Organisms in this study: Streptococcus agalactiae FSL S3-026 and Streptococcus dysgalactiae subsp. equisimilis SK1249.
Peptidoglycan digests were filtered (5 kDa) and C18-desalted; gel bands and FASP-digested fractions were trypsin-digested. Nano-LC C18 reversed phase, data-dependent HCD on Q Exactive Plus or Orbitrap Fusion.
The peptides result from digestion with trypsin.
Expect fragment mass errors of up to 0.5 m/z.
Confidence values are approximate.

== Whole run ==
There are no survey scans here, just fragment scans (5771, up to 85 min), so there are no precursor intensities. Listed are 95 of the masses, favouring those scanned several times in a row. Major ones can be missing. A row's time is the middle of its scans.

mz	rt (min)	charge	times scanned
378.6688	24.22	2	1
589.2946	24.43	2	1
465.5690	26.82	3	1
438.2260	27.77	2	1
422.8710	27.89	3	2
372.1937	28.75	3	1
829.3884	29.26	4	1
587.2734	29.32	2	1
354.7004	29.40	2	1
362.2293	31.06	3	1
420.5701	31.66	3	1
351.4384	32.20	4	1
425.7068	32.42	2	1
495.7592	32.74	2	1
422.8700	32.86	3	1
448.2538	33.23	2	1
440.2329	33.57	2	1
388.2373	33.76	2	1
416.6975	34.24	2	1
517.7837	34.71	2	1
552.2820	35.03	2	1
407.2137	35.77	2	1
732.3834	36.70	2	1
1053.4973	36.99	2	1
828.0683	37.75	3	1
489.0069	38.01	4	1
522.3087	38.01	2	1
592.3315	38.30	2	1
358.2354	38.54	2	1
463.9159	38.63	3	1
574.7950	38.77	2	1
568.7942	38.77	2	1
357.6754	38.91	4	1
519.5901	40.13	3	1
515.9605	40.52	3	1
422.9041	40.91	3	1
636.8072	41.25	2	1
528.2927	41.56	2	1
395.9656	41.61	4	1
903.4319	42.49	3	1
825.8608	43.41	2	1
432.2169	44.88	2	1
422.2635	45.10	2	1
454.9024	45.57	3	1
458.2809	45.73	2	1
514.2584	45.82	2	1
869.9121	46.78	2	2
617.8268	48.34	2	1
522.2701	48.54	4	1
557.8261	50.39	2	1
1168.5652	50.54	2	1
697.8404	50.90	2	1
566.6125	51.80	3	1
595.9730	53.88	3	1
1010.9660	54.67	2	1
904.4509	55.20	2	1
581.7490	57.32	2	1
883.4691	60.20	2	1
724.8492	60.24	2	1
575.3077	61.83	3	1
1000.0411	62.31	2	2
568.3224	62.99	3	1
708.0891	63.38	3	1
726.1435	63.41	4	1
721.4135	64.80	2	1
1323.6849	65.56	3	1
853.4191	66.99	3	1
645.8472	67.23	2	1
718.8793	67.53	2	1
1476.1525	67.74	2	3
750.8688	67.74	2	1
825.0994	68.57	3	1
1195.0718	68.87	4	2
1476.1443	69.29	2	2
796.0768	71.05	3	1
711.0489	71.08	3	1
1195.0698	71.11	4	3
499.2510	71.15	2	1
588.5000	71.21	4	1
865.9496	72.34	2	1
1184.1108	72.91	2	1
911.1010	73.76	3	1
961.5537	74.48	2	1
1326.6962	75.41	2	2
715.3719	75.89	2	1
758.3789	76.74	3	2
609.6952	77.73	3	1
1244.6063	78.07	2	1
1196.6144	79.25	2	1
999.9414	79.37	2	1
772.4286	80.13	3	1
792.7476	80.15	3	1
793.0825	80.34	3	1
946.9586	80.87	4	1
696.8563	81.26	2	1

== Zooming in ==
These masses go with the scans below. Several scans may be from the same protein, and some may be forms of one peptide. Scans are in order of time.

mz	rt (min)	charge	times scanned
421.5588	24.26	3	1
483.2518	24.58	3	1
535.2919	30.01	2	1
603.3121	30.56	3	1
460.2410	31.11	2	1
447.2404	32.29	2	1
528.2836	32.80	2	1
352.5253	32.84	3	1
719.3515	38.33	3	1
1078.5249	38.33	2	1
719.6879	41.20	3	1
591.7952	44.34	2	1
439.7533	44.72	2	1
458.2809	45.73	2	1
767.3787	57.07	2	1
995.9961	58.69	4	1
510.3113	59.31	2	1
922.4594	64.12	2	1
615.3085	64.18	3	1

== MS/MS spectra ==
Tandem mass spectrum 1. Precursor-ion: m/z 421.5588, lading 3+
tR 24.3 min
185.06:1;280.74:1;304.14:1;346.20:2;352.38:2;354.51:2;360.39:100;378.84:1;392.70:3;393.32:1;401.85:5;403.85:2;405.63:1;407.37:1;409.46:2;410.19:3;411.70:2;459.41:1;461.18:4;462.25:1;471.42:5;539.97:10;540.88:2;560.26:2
Peptide call: SPHKPGVVDGNR (99%)
Source protein: DUF2815 family protein (WA04_11995, A0A837KUC0)
Peak assignments:
360.39	y10³⁺
401.85	b8²⁺
461.18	y4
462.25	y4 13C
471.42	y9²⁺
539.97	y10²⁺

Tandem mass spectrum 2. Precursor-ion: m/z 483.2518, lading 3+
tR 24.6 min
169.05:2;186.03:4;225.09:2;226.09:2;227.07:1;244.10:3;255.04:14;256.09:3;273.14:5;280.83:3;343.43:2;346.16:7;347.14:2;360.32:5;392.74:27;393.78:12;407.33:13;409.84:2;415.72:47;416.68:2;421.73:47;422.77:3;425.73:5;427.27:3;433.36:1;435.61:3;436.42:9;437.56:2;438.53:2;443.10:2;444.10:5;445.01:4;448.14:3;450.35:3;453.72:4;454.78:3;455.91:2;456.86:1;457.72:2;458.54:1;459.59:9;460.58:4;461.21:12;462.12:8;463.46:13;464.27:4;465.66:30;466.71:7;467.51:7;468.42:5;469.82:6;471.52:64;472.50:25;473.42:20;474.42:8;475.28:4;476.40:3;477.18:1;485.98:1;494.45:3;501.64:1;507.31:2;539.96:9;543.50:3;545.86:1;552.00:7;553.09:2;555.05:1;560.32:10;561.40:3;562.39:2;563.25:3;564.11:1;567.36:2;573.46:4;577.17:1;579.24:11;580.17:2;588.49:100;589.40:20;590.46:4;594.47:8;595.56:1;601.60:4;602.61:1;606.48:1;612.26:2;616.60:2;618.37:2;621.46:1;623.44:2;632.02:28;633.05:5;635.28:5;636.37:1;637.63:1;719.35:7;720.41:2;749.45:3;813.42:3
Compared with scan 1, this peptide measures about 185.08 Da heavier. The peaks in common include scan 1's y4, y9²⁺ and y10²⁺. Shifted by that mass, divided by the ion's charge: that scan's y10³⁺ to 421.73 (y12³⁺ here).
Peptide call: ANSPHKPGVVDGNR (99%)
Source protein: DUF2815 family protein (WA04_11995, A0A837KUC0)
Peak assignments:
186.03	b2
255.04	b3-H2O
273.14	b3
346.16	y3
392.74	y11³⁺
407.33	y8²⁺
421.73	y12³⁺
459.59	y13³⁺
461.21	y4
471.52	y9²⁺
507.31	b5
539.96	y10²⁺
560.32	y5
561.40	y5 13C
588.49	y11²⁺
632.02	y12²⁺
635.28	b6
636.37	b6 13C
813.42	y8

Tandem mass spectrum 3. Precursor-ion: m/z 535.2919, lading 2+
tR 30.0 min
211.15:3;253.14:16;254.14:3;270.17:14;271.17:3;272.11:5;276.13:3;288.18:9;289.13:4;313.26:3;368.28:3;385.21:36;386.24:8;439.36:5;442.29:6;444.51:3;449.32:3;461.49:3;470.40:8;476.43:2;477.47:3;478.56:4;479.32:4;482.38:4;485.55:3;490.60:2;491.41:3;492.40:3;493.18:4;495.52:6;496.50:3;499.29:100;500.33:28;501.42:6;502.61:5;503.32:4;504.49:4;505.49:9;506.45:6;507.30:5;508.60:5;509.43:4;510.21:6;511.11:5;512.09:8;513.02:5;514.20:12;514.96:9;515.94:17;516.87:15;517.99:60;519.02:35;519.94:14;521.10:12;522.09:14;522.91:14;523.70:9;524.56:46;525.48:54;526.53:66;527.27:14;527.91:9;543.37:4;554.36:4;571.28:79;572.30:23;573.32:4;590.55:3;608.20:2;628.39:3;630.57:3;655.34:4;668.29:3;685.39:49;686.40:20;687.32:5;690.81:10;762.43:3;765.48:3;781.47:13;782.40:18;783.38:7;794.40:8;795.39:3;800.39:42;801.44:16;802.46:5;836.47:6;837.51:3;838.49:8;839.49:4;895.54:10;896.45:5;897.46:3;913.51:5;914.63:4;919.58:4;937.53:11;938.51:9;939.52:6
Peptide call: LRDGEPLGGR (99%)
Source protein: a variant or close relative of DUF2815 family protein (WA04_11995, A0A837KUC0)
Peak assignments:
253.14	b2-NH3
270.17	b2
272.11	y3-NH3
289.13	y3
368.28	b3-NH3
385.21	b3
386.24	b3 13C
442.29	b4
499.29	y5
500.33	y5 13C
526.53	p-H2O²⁺
571.28	b5
572.30	b5 13C
628.39	y6
685.39	y7
686.40	y7 13C
781.47	b7
782.40	y8-H2O
800.39	y8
801.44	y8 13C
838.49	b8
839.49	b8 13C
895.54	b9
896.45	b9 13C

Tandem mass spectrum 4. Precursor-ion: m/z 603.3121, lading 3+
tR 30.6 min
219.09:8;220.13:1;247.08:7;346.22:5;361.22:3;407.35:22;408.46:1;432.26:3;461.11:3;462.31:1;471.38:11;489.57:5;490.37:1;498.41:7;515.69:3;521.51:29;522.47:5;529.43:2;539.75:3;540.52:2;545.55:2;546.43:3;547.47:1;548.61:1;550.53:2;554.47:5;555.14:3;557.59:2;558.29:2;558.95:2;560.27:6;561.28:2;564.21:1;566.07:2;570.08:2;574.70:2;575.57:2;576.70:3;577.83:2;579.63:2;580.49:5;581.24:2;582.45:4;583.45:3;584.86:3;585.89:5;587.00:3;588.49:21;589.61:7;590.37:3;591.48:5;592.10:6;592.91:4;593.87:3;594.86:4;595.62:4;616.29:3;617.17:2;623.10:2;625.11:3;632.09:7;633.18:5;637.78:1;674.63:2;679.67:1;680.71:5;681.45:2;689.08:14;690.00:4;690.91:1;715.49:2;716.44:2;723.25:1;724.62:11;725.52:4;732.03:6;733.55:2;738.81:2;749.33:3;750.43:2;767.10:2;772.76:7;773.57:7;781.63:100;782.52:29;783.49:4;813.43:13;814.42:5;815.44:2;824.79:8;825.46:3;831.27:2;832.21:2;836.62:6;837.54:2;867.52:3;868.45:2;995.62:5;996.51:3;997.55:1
Compared with scan 2, this peptide measures about 360.18 Da heavier. Shared peaks include that scan's y3, y5, y8, y8²⁺, y9²⁺ and y11²⁺.
Peptide call: FVNANSPHKPGVVDGNR (99%)
Source protein: DUF2815 family protein (WA04_11995, A0A837KUC0)
Peak assignments:
247.08	b2
346.22	y3
361.22	b3
407.35	y8²⁺
432.26	b4
471.38	y9²⁺
521.51	y15³⁺
560.27	y5
561.28	y5 13C
588.49	y11²⁺
689.08	y13²⁺
716.44	y7
724.62	y14²⁺
781.63	y15²⁺
813.43	y8
814.42	y8 13C

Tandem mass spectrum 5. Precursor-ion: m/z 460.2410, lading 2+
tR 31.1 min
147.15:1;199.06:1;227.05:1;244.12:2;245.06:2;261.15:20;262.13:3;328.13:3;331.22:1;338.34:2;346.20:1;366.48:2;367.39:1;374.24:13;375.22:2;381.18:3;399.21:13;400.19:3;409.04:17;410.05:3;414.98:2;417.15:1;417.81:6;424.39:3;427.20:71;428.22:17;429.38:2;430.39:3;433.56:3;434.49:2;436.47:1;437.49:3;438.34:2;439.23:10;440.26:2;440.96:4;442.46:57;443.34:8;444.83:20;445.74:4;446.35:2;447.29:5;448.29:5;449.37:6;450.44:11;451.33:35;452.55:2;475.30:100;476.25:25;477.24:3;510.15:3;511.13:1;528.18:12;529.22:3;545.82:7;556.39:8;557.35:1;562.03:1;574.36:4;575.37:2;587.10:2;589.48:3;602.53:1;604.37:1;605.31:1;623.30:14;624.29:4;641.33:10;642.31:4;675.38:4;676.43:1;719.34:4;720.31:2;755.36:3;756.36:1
Peptide call: EDTVTINK (99%)
Source protein: DUF2815 family protein (WA04_11995, A0A837KUC0)
Peak assignments:
244.12	y2-NH3
261.15	y2
328.13	b3-H2O
374.24	y3
375.22	y3 13C
427.20	b4-H2O
428.22	b4-H2O 13C
451.33	p-H2O²⁺
475.30	y4
476.25	y4 13C
528.18	b5-H2O
529.22	b5-H2O 13C
556.39	y5-H2O
574.36	y5
575.37	y5 13C
641.33	b6-H2O
642.31	b6-H2O 13C
675.38	y6
676.43	y6 13C
755.36	b7-H2O

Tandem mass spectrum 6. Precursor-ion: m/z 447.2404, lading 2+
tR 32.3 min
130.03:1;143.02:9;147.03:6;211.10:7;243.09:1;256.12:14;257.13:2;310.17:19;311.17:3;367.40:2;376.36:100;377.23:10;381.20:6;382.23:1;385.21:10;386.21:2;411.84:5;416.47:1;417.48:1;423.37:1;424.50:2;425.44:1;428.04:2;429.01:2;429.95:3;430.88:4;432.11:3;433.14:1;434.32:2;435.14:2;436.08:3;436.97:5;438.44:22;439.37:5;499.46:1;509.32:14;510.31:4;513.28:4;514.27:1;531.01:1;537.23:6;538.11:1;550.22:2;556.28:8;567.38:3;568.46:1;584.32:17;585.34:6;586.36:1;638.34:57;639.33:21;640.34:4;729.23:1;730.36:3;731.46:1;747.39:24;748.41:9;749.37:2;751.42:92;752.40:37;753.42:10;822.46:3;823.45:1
Peptide call: AAIEQAYK (99%)
Source protein: DUF2815 family protein (WA04_11995, A0A837KUC0)
Peak assignments:
143.02	b2
147.03	y1
256.12	b3
310.17	y2
376.36	y6²⁺
381.20	y3
382.23	y3 13C
385.21	b4
386.21	b4 13C
411.84	y7²⁺
438.44	p-H2O²⁺
509.32	y4
510.31	y4 13C
513.28	b5
514.27	b5 13C
556.28	a6
567.38	b6-NH3
568.46	b6-NH3 13C
584.32	b6
585.34	b6 13C
638.34	y5
639.33	y5 13C
730.36	b7-NH3
731.46	b7-NH3 13C
747.39	b7
748.41	b7 13C
751.42	y6
752.40	y6 13C
822.46	y7
823.45	y7 13C

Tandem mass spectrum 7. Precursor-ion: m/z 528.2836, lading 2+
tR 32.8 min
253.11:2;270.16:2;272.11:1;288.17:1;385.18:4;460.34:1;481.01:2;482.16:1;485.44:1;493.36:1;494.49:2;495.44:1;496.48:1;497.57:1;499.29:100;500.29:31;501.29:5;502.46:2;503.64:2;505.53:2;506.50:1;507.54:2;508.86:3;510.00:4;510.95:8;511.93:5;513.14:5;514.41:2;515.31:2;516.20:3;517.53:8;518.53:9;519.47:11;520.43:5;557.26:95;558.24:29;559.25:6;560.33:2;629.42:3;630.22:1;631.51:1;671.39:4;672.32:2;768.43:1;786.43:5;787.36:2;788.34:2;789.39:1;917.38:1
Peptide call: LRDGDPLGGR (90%)
Source protein: DUF2815 family protein (WA04_11995, A0A837KUC0)
Peak assignments:
499.29	y5
500.29	y5 13C
519.47	p-H2O²⁺
557.26	b5
558.24	b5 13C
671.39	y7
672.32	y7 13C
786.43	y8
787.36	y8 13C

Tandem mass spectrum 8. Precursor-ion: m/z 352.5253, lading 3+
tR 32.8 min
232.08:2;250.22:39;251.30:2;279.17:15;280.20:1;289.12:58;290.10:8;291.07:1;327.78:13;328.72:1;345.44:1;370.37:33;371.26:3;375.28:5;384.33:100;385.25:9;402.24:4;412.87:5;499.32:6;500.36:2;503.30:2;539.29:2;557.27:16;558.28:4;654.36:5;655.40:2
Peptide call: LRDGDPLGGR (99%)
Source protein: DUF2815 family protein (WA04_11995, A0A837KUC0)
Peak assignments:
232.08	y2
250.22	y5²⁺
279.17	b5²⁺
289.12	y3
327.78	b6²⁺
375.28	b7-H2O²⁺
384.33	b7²⁺
402.24	y4
412.87	b8²⁺
499.32	y5
500.36	y5 13C
557.27	b5
558.28	b5 13C
654.36	b6
655.40	b6 13C

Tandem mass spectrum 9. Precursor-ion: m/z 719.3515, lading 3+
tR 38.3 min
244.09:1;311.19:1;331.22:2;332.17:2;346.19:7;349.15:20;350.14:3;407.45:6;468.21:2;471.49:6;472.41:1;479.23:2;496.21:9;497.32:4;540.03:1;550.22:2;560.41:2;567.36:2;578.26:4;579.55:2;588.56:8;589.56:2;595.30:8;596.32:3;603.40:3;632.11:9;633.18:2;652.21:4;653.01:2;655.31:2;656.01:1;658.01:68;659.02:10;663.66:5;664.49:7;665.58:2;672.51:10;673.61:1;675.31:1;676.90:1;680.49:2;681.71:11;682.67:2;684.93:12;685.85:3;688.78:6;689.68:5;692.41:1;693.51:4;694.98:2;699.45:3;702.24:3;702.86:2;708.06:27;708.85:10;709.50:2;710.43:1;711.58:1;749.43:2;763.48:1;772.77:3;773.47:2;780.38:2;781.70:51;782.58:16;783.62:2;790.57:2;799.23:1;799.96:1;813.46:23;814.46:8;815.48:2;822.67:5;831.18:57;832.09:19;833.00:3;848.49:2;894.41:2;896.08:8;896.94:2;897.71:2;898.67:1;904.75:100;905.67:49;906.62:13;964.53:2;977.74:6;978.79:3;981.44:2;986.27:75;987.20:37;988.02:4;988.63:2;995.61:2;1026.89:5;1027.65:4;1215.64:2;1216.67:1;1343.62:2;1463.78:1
Compared with scan 4, this peptide measures about 348.12 Da heavier. Recurring here: that scan's y3, y8, y11²⁺, y13²⁺ and y15²⁺. Shifted by that mass: that scan's b2 to 595.30 (b5 here), b4 to 780.38 (b7 here).
Peptide call: NAYFVNANSPHKPGVVDGNR (90%)
Source protein: DUF2815 family protein (WA04_11995, A0A837KUC0)
Peak assignments:
331.22	b3-H2O
346.19	y3
349.15	b3
350.14	b3 13C
468.21	a4
479.23	b4-NH3
496.21	b4
497.32	b4 13C
578.26	b5-NH3
588.56	y11²⁺
595.30	b5
596.32	b5 13C
632.11	y12²⁺
658.01	y18³⁺
672.51	b12²⁺
681.71	y19³⁺
688.78	y13²⁺
749.43	b14²⁺
780.38	b7
781.70	y15²⁺
813.46	y8
814.46	y8 13C
831.18	y16²⁺
904.75	y17²⁺
986.27	y18²⁺
1343.62	b12

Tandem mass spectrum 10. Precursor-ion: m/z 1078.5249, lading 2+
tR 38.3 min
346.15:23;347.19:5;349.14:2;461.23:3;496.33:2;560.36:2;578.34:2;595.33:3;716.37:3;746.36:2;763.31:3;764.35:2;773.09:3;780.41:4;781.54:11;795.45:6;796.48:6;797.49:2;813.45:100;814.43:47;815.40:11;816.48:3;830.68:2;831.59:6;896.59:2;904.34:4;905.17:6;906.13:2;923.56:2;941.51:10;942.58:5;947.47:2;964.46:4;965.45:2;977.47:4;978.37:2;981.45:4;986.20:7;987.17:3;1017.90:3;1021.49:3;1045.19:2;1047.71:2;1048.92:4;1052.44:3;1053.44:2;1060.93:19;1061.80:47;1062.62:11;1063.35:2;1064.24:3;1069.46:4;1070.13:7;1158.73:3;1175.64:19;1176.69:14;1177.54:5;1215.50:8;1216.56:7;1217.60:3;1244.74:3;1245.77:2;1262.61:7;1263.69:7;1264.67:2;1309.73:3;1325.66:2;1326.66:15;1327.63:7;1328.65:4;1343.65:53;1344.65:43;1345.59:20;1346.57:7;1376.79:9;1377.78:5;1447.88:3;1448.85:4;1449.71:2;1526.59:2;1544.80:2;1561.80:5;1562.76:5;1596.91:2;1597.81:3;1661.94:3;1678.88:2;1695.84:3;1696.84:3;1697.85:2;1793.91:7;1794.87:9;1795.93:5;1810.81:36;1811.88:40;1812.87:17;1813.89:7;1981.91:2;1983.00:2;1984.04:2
The same neutral mass as scan 9, at another charge and at about the same time. The peaks in common include that scan's b3, b4, b5, b7, b12, y3, y8 and y15²⁺.
Peptide call: NAYFVNANSPHKPGVVDGNR (90%)
Source protein: DUF2815 family protein (WA04_11995, A0A837KUC0)
Peak assignments:
346.15	y3
349.14	b3
461.23	y4
496.33	b4
560.36	y5
578.34	b5-NH3
595.33	b5
716.37	y7
763.31	b7-NH3
764.35	b7-NH3 13C
780.41	b7
781.54	y15²⁺
795.45	y8-H2O
813.45	y8
814.43	y8 13C
941.51	y9
942.58	y9 13C
964.46	b9-NH3
965.45	b9-NH3 13C
981.45	b9
1021.49	y19²⁺
1175.64	y11
1176.69	y11 13C
1215.50	b11
1216.56	b11 13C
1244.74	y12-H2O
1245.77	y12-H2O 13C
1262.61	y12
1325.66	b12-H2O
1326.66	b12-NH3
1327.63	b12-NH3 13C
1343.65	b12
1344.65	b12 13C
1376.79	y13
1377.78	y13 13C
1447.88	y14
1544.80	y15-NH3
1561.80	y15
1562.76	y15 13C
1596.91	b15
1678.88	b16-NH3
1695.84	b16
1696.84	b16 13C
1793.91	b17-NH3
1794.87	b17-NH3 13C
1810.81	b17
1811.88	b17 13C
1981.91	b19
1983.00	b19 13C

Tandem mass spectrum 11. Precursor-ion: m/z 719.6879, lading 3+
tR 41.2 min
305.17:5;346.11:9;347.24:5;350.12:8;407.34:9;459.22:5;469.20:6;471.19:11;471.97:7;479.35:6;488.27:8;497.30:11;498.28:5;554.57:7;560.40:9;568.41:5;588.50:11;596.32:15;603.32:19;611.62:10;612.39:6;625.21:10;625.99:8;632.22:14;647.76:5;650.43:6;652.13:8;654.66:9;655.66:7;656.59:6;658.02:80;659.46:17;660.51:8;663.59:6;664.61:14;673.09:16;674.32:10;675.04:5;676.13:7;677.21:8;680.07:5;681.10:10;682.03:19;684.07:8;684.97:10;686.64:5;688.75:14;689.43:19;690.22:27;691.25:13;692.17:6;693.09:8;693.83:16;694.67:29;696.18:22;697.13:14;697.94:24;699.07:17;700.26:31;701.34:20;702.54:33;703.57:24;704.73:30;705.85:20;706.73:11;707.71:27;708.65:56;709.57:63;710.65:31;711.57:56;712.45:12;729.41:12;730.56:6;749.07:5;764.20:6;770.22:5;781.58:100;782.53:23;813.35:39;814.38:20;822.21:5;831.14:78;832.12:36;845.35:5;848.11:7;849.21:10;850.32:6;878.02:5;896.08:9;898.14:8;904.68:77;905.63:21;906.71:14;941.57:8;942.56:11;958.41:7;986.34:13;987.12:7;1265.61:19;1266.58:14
Relative to scan 10, the neutral mass is about 1.01 Da heavier. Shared peaks include scan 10's y5, y8 and y9.
Peptide call: N(+0.98)AYFVNANSPHKPGVVDGNR (90%)
Source protein: DUF2815 family protein (WA04_11995, A0A837KUC0)
Peak assignments:
407.34	y8²⁺
479.35	b4-H2O
497.30	b4
560.40	y5
588.50	y11²⁺
596.32	b5
632.22	y12²⁺
658.02	y18³⁺
659.46	y6
660.51	y6 13C
673.09	b12²⁺
781.58	b7 or y15²⁺
813.35	y8
814.38	y8 13C
831.14	y16²⁺
849.21	b16²⁺
904.68	y17²⁺
941.57	y9
986.34	y18²⁺

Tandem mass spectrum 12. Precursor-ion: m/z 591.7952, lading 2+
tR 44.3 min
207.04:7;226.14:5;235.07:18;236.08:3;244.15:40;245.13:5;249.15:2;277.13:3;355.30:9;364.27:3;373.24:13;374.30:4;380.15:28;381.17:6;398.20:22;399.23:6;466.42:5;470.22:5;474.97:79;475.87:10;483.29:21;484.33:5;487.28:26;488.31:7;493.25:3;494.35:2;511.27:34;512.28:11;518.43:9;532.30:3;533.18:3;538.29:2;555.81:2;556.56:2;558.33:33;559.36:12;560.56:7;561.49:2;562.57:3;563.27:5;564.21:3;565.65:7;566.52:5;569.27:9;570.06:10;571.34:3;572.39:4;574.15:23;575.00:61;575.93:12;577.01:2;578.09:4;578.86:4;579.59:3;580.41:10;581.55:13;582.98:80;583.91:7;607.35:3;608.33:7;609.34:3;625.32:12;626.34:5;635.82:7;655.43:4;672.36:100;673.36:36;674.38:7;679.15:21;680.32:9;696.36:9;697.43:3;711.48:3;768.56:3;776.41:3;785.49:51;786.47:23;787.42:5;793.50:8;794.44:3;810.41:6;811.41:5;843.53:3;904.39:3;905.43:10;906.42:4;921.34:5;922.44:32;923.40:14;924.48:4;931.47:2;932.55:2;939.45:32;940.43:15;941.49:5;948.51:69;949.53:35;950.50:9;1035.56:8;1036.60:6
Peptide call: FSYLNANEPK (99%)
Source protein: DUF2815 family protein (WA04_11995, A0A837KUC0)
Peak assignments:
226.14	y2-H2O
235.07	b2
244.15	y2
355.30	y3-H2O
373.24	y3
374.30	y3 13C
380.15	b3-H2O
398.20	b3
399.23	b3 13C
470.22	y4-NH3
474.97	y8²⁺
483.29	a4
487.28	y4
488.31	y4 13C
493.25	b4-H2O
511.27	b4
512.28	b4 13C
518.43	y9²⁺
558.33	y5
559.36	y5 13C
582.98	p-H2O²⁺
607.35	b5-H2O
608.33	b5-NH3
609.34	b5-NH3 13C
625.32	b5
626.34	b5 13C
672.36	y6
673.36	y6 13C
696.36	b6
697.43	b6 13C
785.49	y7
786.47	y7 13C
810.41	b7
922.44	b8-NH3
923.40	b8-NH3 13C
931.47	y8-NH3
939.45	b8
940.43	b8 13C
948.51	y8
949.53	y8 13C
1035.56	y9

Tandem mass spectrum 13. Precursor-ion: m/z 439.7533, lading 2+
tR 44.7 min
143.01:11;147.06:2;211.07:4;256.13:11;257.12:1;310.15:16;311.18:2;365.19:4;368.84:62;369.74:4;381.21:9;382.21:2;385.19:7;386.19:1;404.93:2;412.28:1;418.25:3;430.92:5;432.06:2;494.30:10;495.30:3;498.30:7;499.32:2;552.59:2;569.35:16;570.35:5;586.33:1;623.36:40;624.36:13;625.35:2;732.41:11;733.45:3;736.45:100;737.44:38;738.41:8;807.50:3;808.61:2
Peptide call: AAIELAYK (99%)
Source protein: a variant or close relative of DUF2815 family protein (WA04_11995, A0A837KUC0)
Peak assignments:
143.01	b2
147.06	y1
256.13	b3
310.15	y2
368.84	y6²⁺
381.21	y3
382.21	y3 13C
385.19	b4
386.19	b4 13C
430.92	p-H2O²⁺
494.30	y4
495.30	y4 13C
498.30	b5
499.32	b5 13C
569.35	b6
570.35	b6 13C
623.36	y5
624.36	y5 13C
732.41	b7
733.45	b7 13C
736.45	y6
737.44	y6 13C
807.50	y7
808.61	y7 13C

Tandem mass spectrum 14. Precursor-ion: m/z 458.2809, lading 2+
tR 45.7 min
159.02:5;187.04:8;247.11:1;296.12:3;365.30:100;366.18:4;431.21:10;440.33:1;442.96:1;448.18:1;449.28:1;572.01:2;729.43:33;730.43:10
Peptide call: SVPALSTLK (90%)
Source protein: DUF2815 family protein (WA04_11995, A0A837KUC0)
Peak assignments:
159.02	a2
187.04	b2
365.30	y7²⁺
431.21	y4-NH3
729.43	y7
730.43	y7 13C

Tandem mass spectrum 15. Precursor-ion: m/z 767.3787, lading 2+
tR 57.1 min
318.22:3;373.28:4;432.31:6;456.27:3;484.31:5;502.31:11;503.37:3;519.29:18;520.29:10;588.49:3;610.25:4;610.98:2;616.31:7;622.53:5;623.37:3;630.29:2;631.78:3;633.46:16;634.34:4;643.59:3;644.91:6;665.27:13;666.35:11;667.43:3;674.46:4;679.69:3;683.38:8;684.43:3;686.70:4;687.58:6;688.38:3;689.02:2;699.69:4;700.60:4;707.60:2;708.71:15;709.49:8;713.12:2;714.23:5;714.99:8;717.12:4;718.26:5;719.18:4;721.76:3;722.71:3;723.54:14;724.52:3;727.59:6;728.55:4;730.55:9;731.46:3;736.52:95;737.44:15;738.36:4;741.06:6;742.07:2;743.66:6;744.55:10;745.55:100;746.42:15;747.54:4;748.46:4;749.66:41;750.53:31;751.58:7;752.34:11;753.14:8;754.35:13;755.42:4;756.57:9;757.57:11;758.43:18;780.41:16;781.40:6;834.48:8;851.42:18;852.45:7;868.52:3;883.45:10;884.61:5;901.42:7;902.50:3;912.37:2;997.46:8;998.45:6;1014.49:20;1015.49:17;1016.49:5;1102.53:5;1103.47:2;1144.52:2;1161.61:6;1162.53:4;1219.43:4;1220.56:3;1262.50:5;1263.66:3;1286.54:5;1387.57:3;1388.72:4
Peptide call: ASITFYAFNSNGNK (90%)
Source protein: DUF2815 family protein (WA04_11995, A0A837KUC0)
Peak assignments:
318.22	y3
373.28	b4
432.31	y4
502.31	b5-H2O
503.37	b5-H2O 13C
519.29	y5
520.29	b5
616.31	y6-NH3
633.46	y6
634.34	y6 13C
665.27	b6-H2O
683.38	b6
684.43	b6 13C
736.52	b7-H2O
737.44	b7-H2O 13C
754.35	b7
755.42	b7 13C
758.43	p-H2O²⁺
780.41	y7
781.40	y7 13C
834.48	y8-NH3
851.42	y8
852.45	y8 13C
883.45	b8-H2O
884.61	b8-H2O 13C
901.42	b8
902.50	b8 13C
997.46	b9-H2O or y9-NH3
1014.49	y9
1102.53	b10
1103.47	b10 13C
1144.52	y10-NH3
1161.61	y10
1162.53	y10 13C
1387.57	b13

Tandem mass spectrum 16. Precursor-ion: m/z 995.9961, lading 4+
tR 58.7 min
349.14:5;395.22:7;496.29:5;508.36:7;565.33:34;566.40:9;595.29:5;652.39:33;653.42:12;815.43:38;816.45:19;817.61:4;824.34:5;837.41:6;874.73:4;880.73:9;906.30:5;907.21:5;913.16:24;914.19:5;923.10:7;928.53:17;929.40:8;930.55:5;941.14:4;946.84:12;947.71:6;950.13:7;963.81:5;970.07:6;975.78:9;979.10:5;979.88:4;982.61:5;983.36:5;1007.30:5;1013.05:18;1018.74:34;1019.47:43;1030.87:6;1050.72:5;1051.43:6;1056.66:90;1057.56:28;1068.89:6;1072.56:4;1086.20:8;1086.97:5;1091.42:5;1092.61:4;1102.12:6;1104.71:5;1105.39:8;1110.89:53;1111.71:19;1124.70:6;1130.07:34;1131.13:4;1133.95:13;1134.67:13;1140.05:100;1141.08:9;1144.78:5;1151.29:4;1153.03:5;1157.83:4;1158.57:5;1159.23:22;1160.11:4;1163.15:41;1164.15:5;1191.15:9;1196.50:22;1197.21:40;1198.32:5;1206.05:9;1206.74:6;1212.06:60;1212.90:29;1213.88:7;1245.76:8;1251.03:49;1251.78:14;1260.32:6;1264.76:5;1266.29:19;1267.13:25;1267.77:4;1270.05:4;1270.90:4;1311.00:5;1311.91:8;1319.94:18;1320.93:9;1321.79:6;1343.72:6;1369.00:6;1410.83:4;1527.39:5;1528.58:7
Against scan 10, the neutral mass is about 1824.92 Da heavier. Recurring here: that scan's b3, b4, b5 and b12.
Peptide call: NAYFVNANSPHKPGVVDGNRQEIIDTSELYSGIYGR (99%)
Source protein: DUF2815 family protein (WA04_11995, A0A837KUC0)
Peak assignments:
349.14	b3
395.22	y3
496.29	b4
508.36	y4
565.33	y5
566.40	y5 13C
595.29	b5
652.39	y6
653.42	y6 13C
815.43	y7
816.45	y7 13C
913.16	b25³⁺
928.53	y8
929.40	y8 13C
946.84	b26³⁺
975.78	b27³⁺
1018.74	b28³⁺
1056.66	b29³⁺
1110.89	b30³⁺
1134.67	y20-H2O²⁺
1196.50	b33³⁺
1212.06	y33³⁺
1251.03	b34³⁺
1266.29	y34³⁺
1319.94	y24²⁺
1343.72	b12
1527.39	b28²⁺

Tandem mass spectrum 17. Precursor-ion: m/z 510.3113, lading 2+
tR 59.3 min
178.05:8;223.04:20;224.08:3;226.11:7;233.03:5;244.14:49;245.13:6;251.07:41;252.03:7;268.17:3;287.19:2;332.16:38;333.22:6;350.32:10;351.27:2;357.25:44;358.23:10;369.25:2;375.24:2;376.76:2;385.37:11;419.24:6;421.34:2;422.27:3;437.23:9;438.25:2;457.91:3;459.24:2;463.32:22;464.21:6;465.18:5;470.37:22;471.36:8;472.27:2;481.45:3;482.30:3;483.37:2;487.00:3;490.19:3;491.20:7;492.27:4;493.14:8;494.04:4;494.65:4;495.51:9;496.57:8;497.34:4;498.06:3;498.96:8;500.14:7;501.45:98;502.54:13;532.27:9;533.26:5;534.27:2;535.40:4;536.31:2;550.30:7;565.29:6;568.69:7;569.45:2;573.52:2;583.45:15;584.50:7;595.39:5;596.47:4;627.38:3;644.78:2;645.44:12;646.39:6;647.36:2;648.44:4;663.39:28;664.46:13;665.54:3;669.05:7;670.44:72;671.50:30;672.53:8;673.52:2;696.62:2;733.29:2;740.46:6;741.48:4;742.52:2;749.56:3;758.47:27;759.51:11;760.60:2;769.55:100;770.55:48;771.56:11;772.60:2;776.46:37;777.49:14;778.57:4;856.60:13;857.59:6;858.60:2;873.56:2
Peptide call: YSVSLIIPK (99%)
Source protein: a variant or close relative of DUF2815 family protein (WA04_11995, A0A837KUC0)
Peak assignments:
223.04	a2
233.03	b2-H2O
244.14	y2
251.07	b2
332.16	b3-H2O
350.32	b3
351.27	b3 13C
357.25	y3
358.23	y3 13C
385.37	y7²⁺
419.24	b4-H2O
437.23	b4
438.25	b4 13C
470.37	y4
471.36	y4 13C
501.45	p-H2O²⁺
532.27	b5-H2O
550.30	b5
583.45	y5
584.50	y5 13C
645.44	b6-H2O
646.39	b6-H2O 13C
663.39	b6
664.46	b6 13C
670.44	y6
671.50	y6 13C
758.47	b7-H2O
759.51	b7-H2O 13C
769.55	y7
770.55	y7 13C
776.46	b7
777.49	b7 13C
856.60	y8
857.59	y8 13C
873.56	b8

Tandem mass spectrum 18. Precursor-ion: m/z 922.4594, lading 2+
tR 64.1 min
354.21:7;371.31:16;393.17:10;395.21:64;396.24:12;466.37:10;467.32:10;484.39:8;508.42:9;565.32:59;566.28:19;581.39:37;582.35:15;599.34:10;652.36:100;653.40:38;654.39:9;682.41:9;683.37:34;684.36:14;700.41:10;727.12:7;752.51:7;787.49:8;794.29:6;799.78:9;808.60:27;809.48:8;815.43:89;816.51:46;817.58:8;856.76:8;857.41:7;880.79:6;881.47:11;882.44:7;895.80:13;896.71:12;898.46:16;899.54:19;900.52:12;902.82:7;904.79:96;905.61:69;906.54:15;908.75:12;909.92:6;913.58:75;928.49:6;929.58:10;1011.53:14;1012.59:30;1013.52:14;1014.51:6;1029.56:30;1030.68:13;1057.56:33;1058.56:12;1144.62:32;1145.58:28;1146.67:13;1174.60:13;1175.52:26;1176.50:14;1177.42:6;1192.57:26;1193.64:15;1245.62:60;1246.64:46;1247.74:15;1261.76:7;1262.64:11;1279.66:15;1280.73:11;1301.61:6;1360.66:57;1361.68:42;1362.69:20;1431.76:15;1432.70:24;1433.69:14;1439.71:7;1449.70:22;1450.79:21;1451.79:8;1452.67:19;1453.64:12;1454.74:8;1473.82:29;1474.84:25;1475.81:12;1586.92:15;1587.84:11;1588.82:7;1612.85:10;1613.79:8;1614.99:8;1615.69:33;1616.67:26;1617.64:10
Against scan 16, the neutral mass is about 2137.05 Da lighter. The peaks in common include scan 16's y3, y4, y5, y6, y7 and y8.
Peptide call: QEIIDTSELYSGIYGR (99%)
Source protein: DUF2815 family protein (WA04_11995, A0A837KUC0)
Peak assignments:
354.21	b3-NH3
371.31	b3
395.21	y3
396.24	y3 13C
466.37	b4-H2O
467.32	b4-NH3
484.39	b4
508.42	y4
565.32	y5
566.28	y5 13C
581.39	b5-H2O
599.34	b5
652.36	y6
653.40	y6 13C
682.41	b6-H2O
683.37	b6-NH3
684.36	b6-NH3 13C
700.41	b6
787.49	b7
815.43	y7
816.51	y7 13C
898.46	b8-H2O
913.58	p-H2O²⁺
928.49	y8
1011.53	b9-H2O
1012.59	b9-NH3
1013.52	b9-NH3 13C
1029.56	b9
1030.68	b9 13C
1057.56	y9
1058.56	y9 13C
1144.62	y10
1145.58	y10 13C
1174.60	b10-H2O
1175.52	b10-NH3
1176.50	b10-NH3 13C
1192.57	b10
1193.64	b10 13C
1245.62	y11
1246.64	y11 13C
1261.76	b11-H2O
1262.64	b11-NH3
1279.66	b11
1280.73	b11 13C
1360.66	y12
1361.68	y12 13C
1431.76	b13-H2O
1432.70	b13-NH3
1433.69	b13-NH3 13C
1449.70	b13
1450.79	b13 13C
1473.82	y13
1474.84	y13 13C
1586.92	y14
1587.84	y14 13C
1612.85	b14
1613.79	b14 13C

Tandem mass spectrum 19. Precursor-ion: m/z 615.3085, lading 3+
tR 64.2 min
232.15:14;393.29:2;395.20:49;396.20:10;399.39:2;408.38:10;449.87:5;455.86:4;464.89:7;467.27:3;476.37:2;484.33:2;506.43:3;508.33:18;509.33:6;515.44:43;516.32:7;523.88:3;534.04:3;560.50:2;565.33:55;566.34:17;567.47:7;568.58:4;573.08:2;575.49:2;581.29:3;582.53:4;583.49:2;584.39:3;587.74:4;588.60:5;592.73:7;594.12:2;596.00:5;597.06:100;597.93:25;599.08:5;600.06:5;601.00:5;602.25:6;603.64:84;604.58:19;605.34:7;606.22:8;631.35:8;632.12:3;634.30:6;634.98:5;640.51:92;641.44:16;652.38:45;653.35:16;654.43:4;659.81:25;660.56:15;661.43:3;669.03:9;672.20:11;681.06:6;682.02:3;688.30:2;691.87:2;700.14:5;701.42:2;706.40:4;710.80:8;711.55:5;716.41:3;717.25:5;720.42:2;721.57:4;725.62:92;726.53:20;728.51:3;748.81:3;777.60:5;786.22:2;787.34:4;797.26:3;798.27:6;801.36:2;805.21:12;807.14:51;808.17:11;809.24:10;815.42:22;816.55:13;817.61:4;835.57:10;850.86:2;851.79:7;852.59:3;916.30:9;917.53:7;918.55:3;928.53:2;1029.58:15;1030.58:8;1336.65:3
Same neutral mass as scan 18, in a different charge state and at about the same time. Recurring here: that scan's b7, b9, y3, y4, y5, y6, y7 and y8.
Peptide call: QEIIDTSELYSGIYGR (99%)
Source protein: DUF2815 family protein (WA04_11995, A0A837KUC0)
Peak assignments:
232.15	y2
395.20	y3
396.20	y3 13C
408.38	y7²⁺
464.89	y8²⁺
467.27	b4-NH3
484.33	b4
508.33	y4
509.33	y4 13C
515.44	b9²⁺
565.33	y5
566.34	y5 13C
581.29	b5-H2O
597.06	b10²⁺
631.35	b11-H2O²⁺
640.51	b11²⁺
652.38	y6
653.35	y6 13C
659.81	b12-H2O²⁺
669.03	b12²⁺
725.62	b13²⁺
787.34	b7
807.14	b14²⁺
815.42	y7
816.55	y7 13C
835.57	b15²⁺
916.30	b8
928.53	y8
1029.58	b9
1030.58	b9 13C
1336.65	b12

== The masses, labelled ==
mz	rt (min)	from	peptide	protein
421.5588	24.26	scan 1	SPHKPGVVDGNR	DUF2815 family protein (A0A837KUC0)
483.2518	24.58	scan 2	ANSPHKPGVVDGNR	DUF2815 family protein (A0A837KUC0)
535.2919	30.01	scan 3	LRDGEPLGGR	a variant or close relative of DUF2815 family protein (A0A837KUC0)
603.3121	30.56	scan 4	FVNANSPHKPGVVDGNR	DUF2815 family protein (A0A837KUC0)
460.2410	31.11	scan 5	EDTVTINK	DUF2815 family protein (A0A837KUC0)
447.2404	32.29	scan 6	AAIEQAYK	DUF2815 family protein (A0A837KUC0)
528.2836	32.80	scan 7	LRDGDPLGGR	DUF2815 family protein (A0A837KUC0)
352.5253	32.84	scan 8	LRDGDPLGGR	DUF2815 family protein (A0A837KUC0)
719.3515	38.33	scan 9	NAYFVNANSPHKPGVVDGNR	DUF2815 family protein (A0A837KUC0)
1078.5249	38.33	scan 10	NAYFVNANSPHKPGVVDGNR	DUF2815 family protein (A0A837KUC0)
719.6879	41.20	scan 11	N(+0.98)AYFVNANSPHKPGVVDGNR	DUF2815 family protein (A0A837KUC0)
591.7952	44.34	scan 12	FSYLNANEPK	DUF2815 family protein (A0A837KUC0)
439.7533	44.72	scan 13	AAIELAYK	a variant or close relative of DUF2815 family protein (A0A837KUC0)
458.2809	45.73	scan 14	SVPALSTLK	DUF2815 family protein (A0A837KUC0)
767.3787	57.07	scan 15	ASITFYAFNSNGNK	DUF2815 family protein (A0A837KUC0)
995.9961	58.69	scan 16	NAYFVNANSPHKPGVVDGNRQEIIDTSELYSGIYGR	DUF2815 family protein (A0A837KUC0)
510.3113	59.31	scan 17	YSVSLIIPK	a variant or close relative of DUF2815 family protein (A0A837KUC0)
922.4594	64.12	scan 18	QEIIDTSELYSGIYGR	DUF2815 family protein (A0A837KUC0)
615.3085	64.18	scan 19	QEIIDTSELYSGIYGR	DUF2815 family protein (A0A837KUC0)

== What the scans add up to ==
- Scans 1, 2, 3, 4, 5, 6, 7, 8, 9, 10, 11, 12, 13, 14, 15, 16, 17, 18 and 19: 15 peptides of DUF2815 family protein (WA04_11995, A0A837KUC0) or of its close relatives.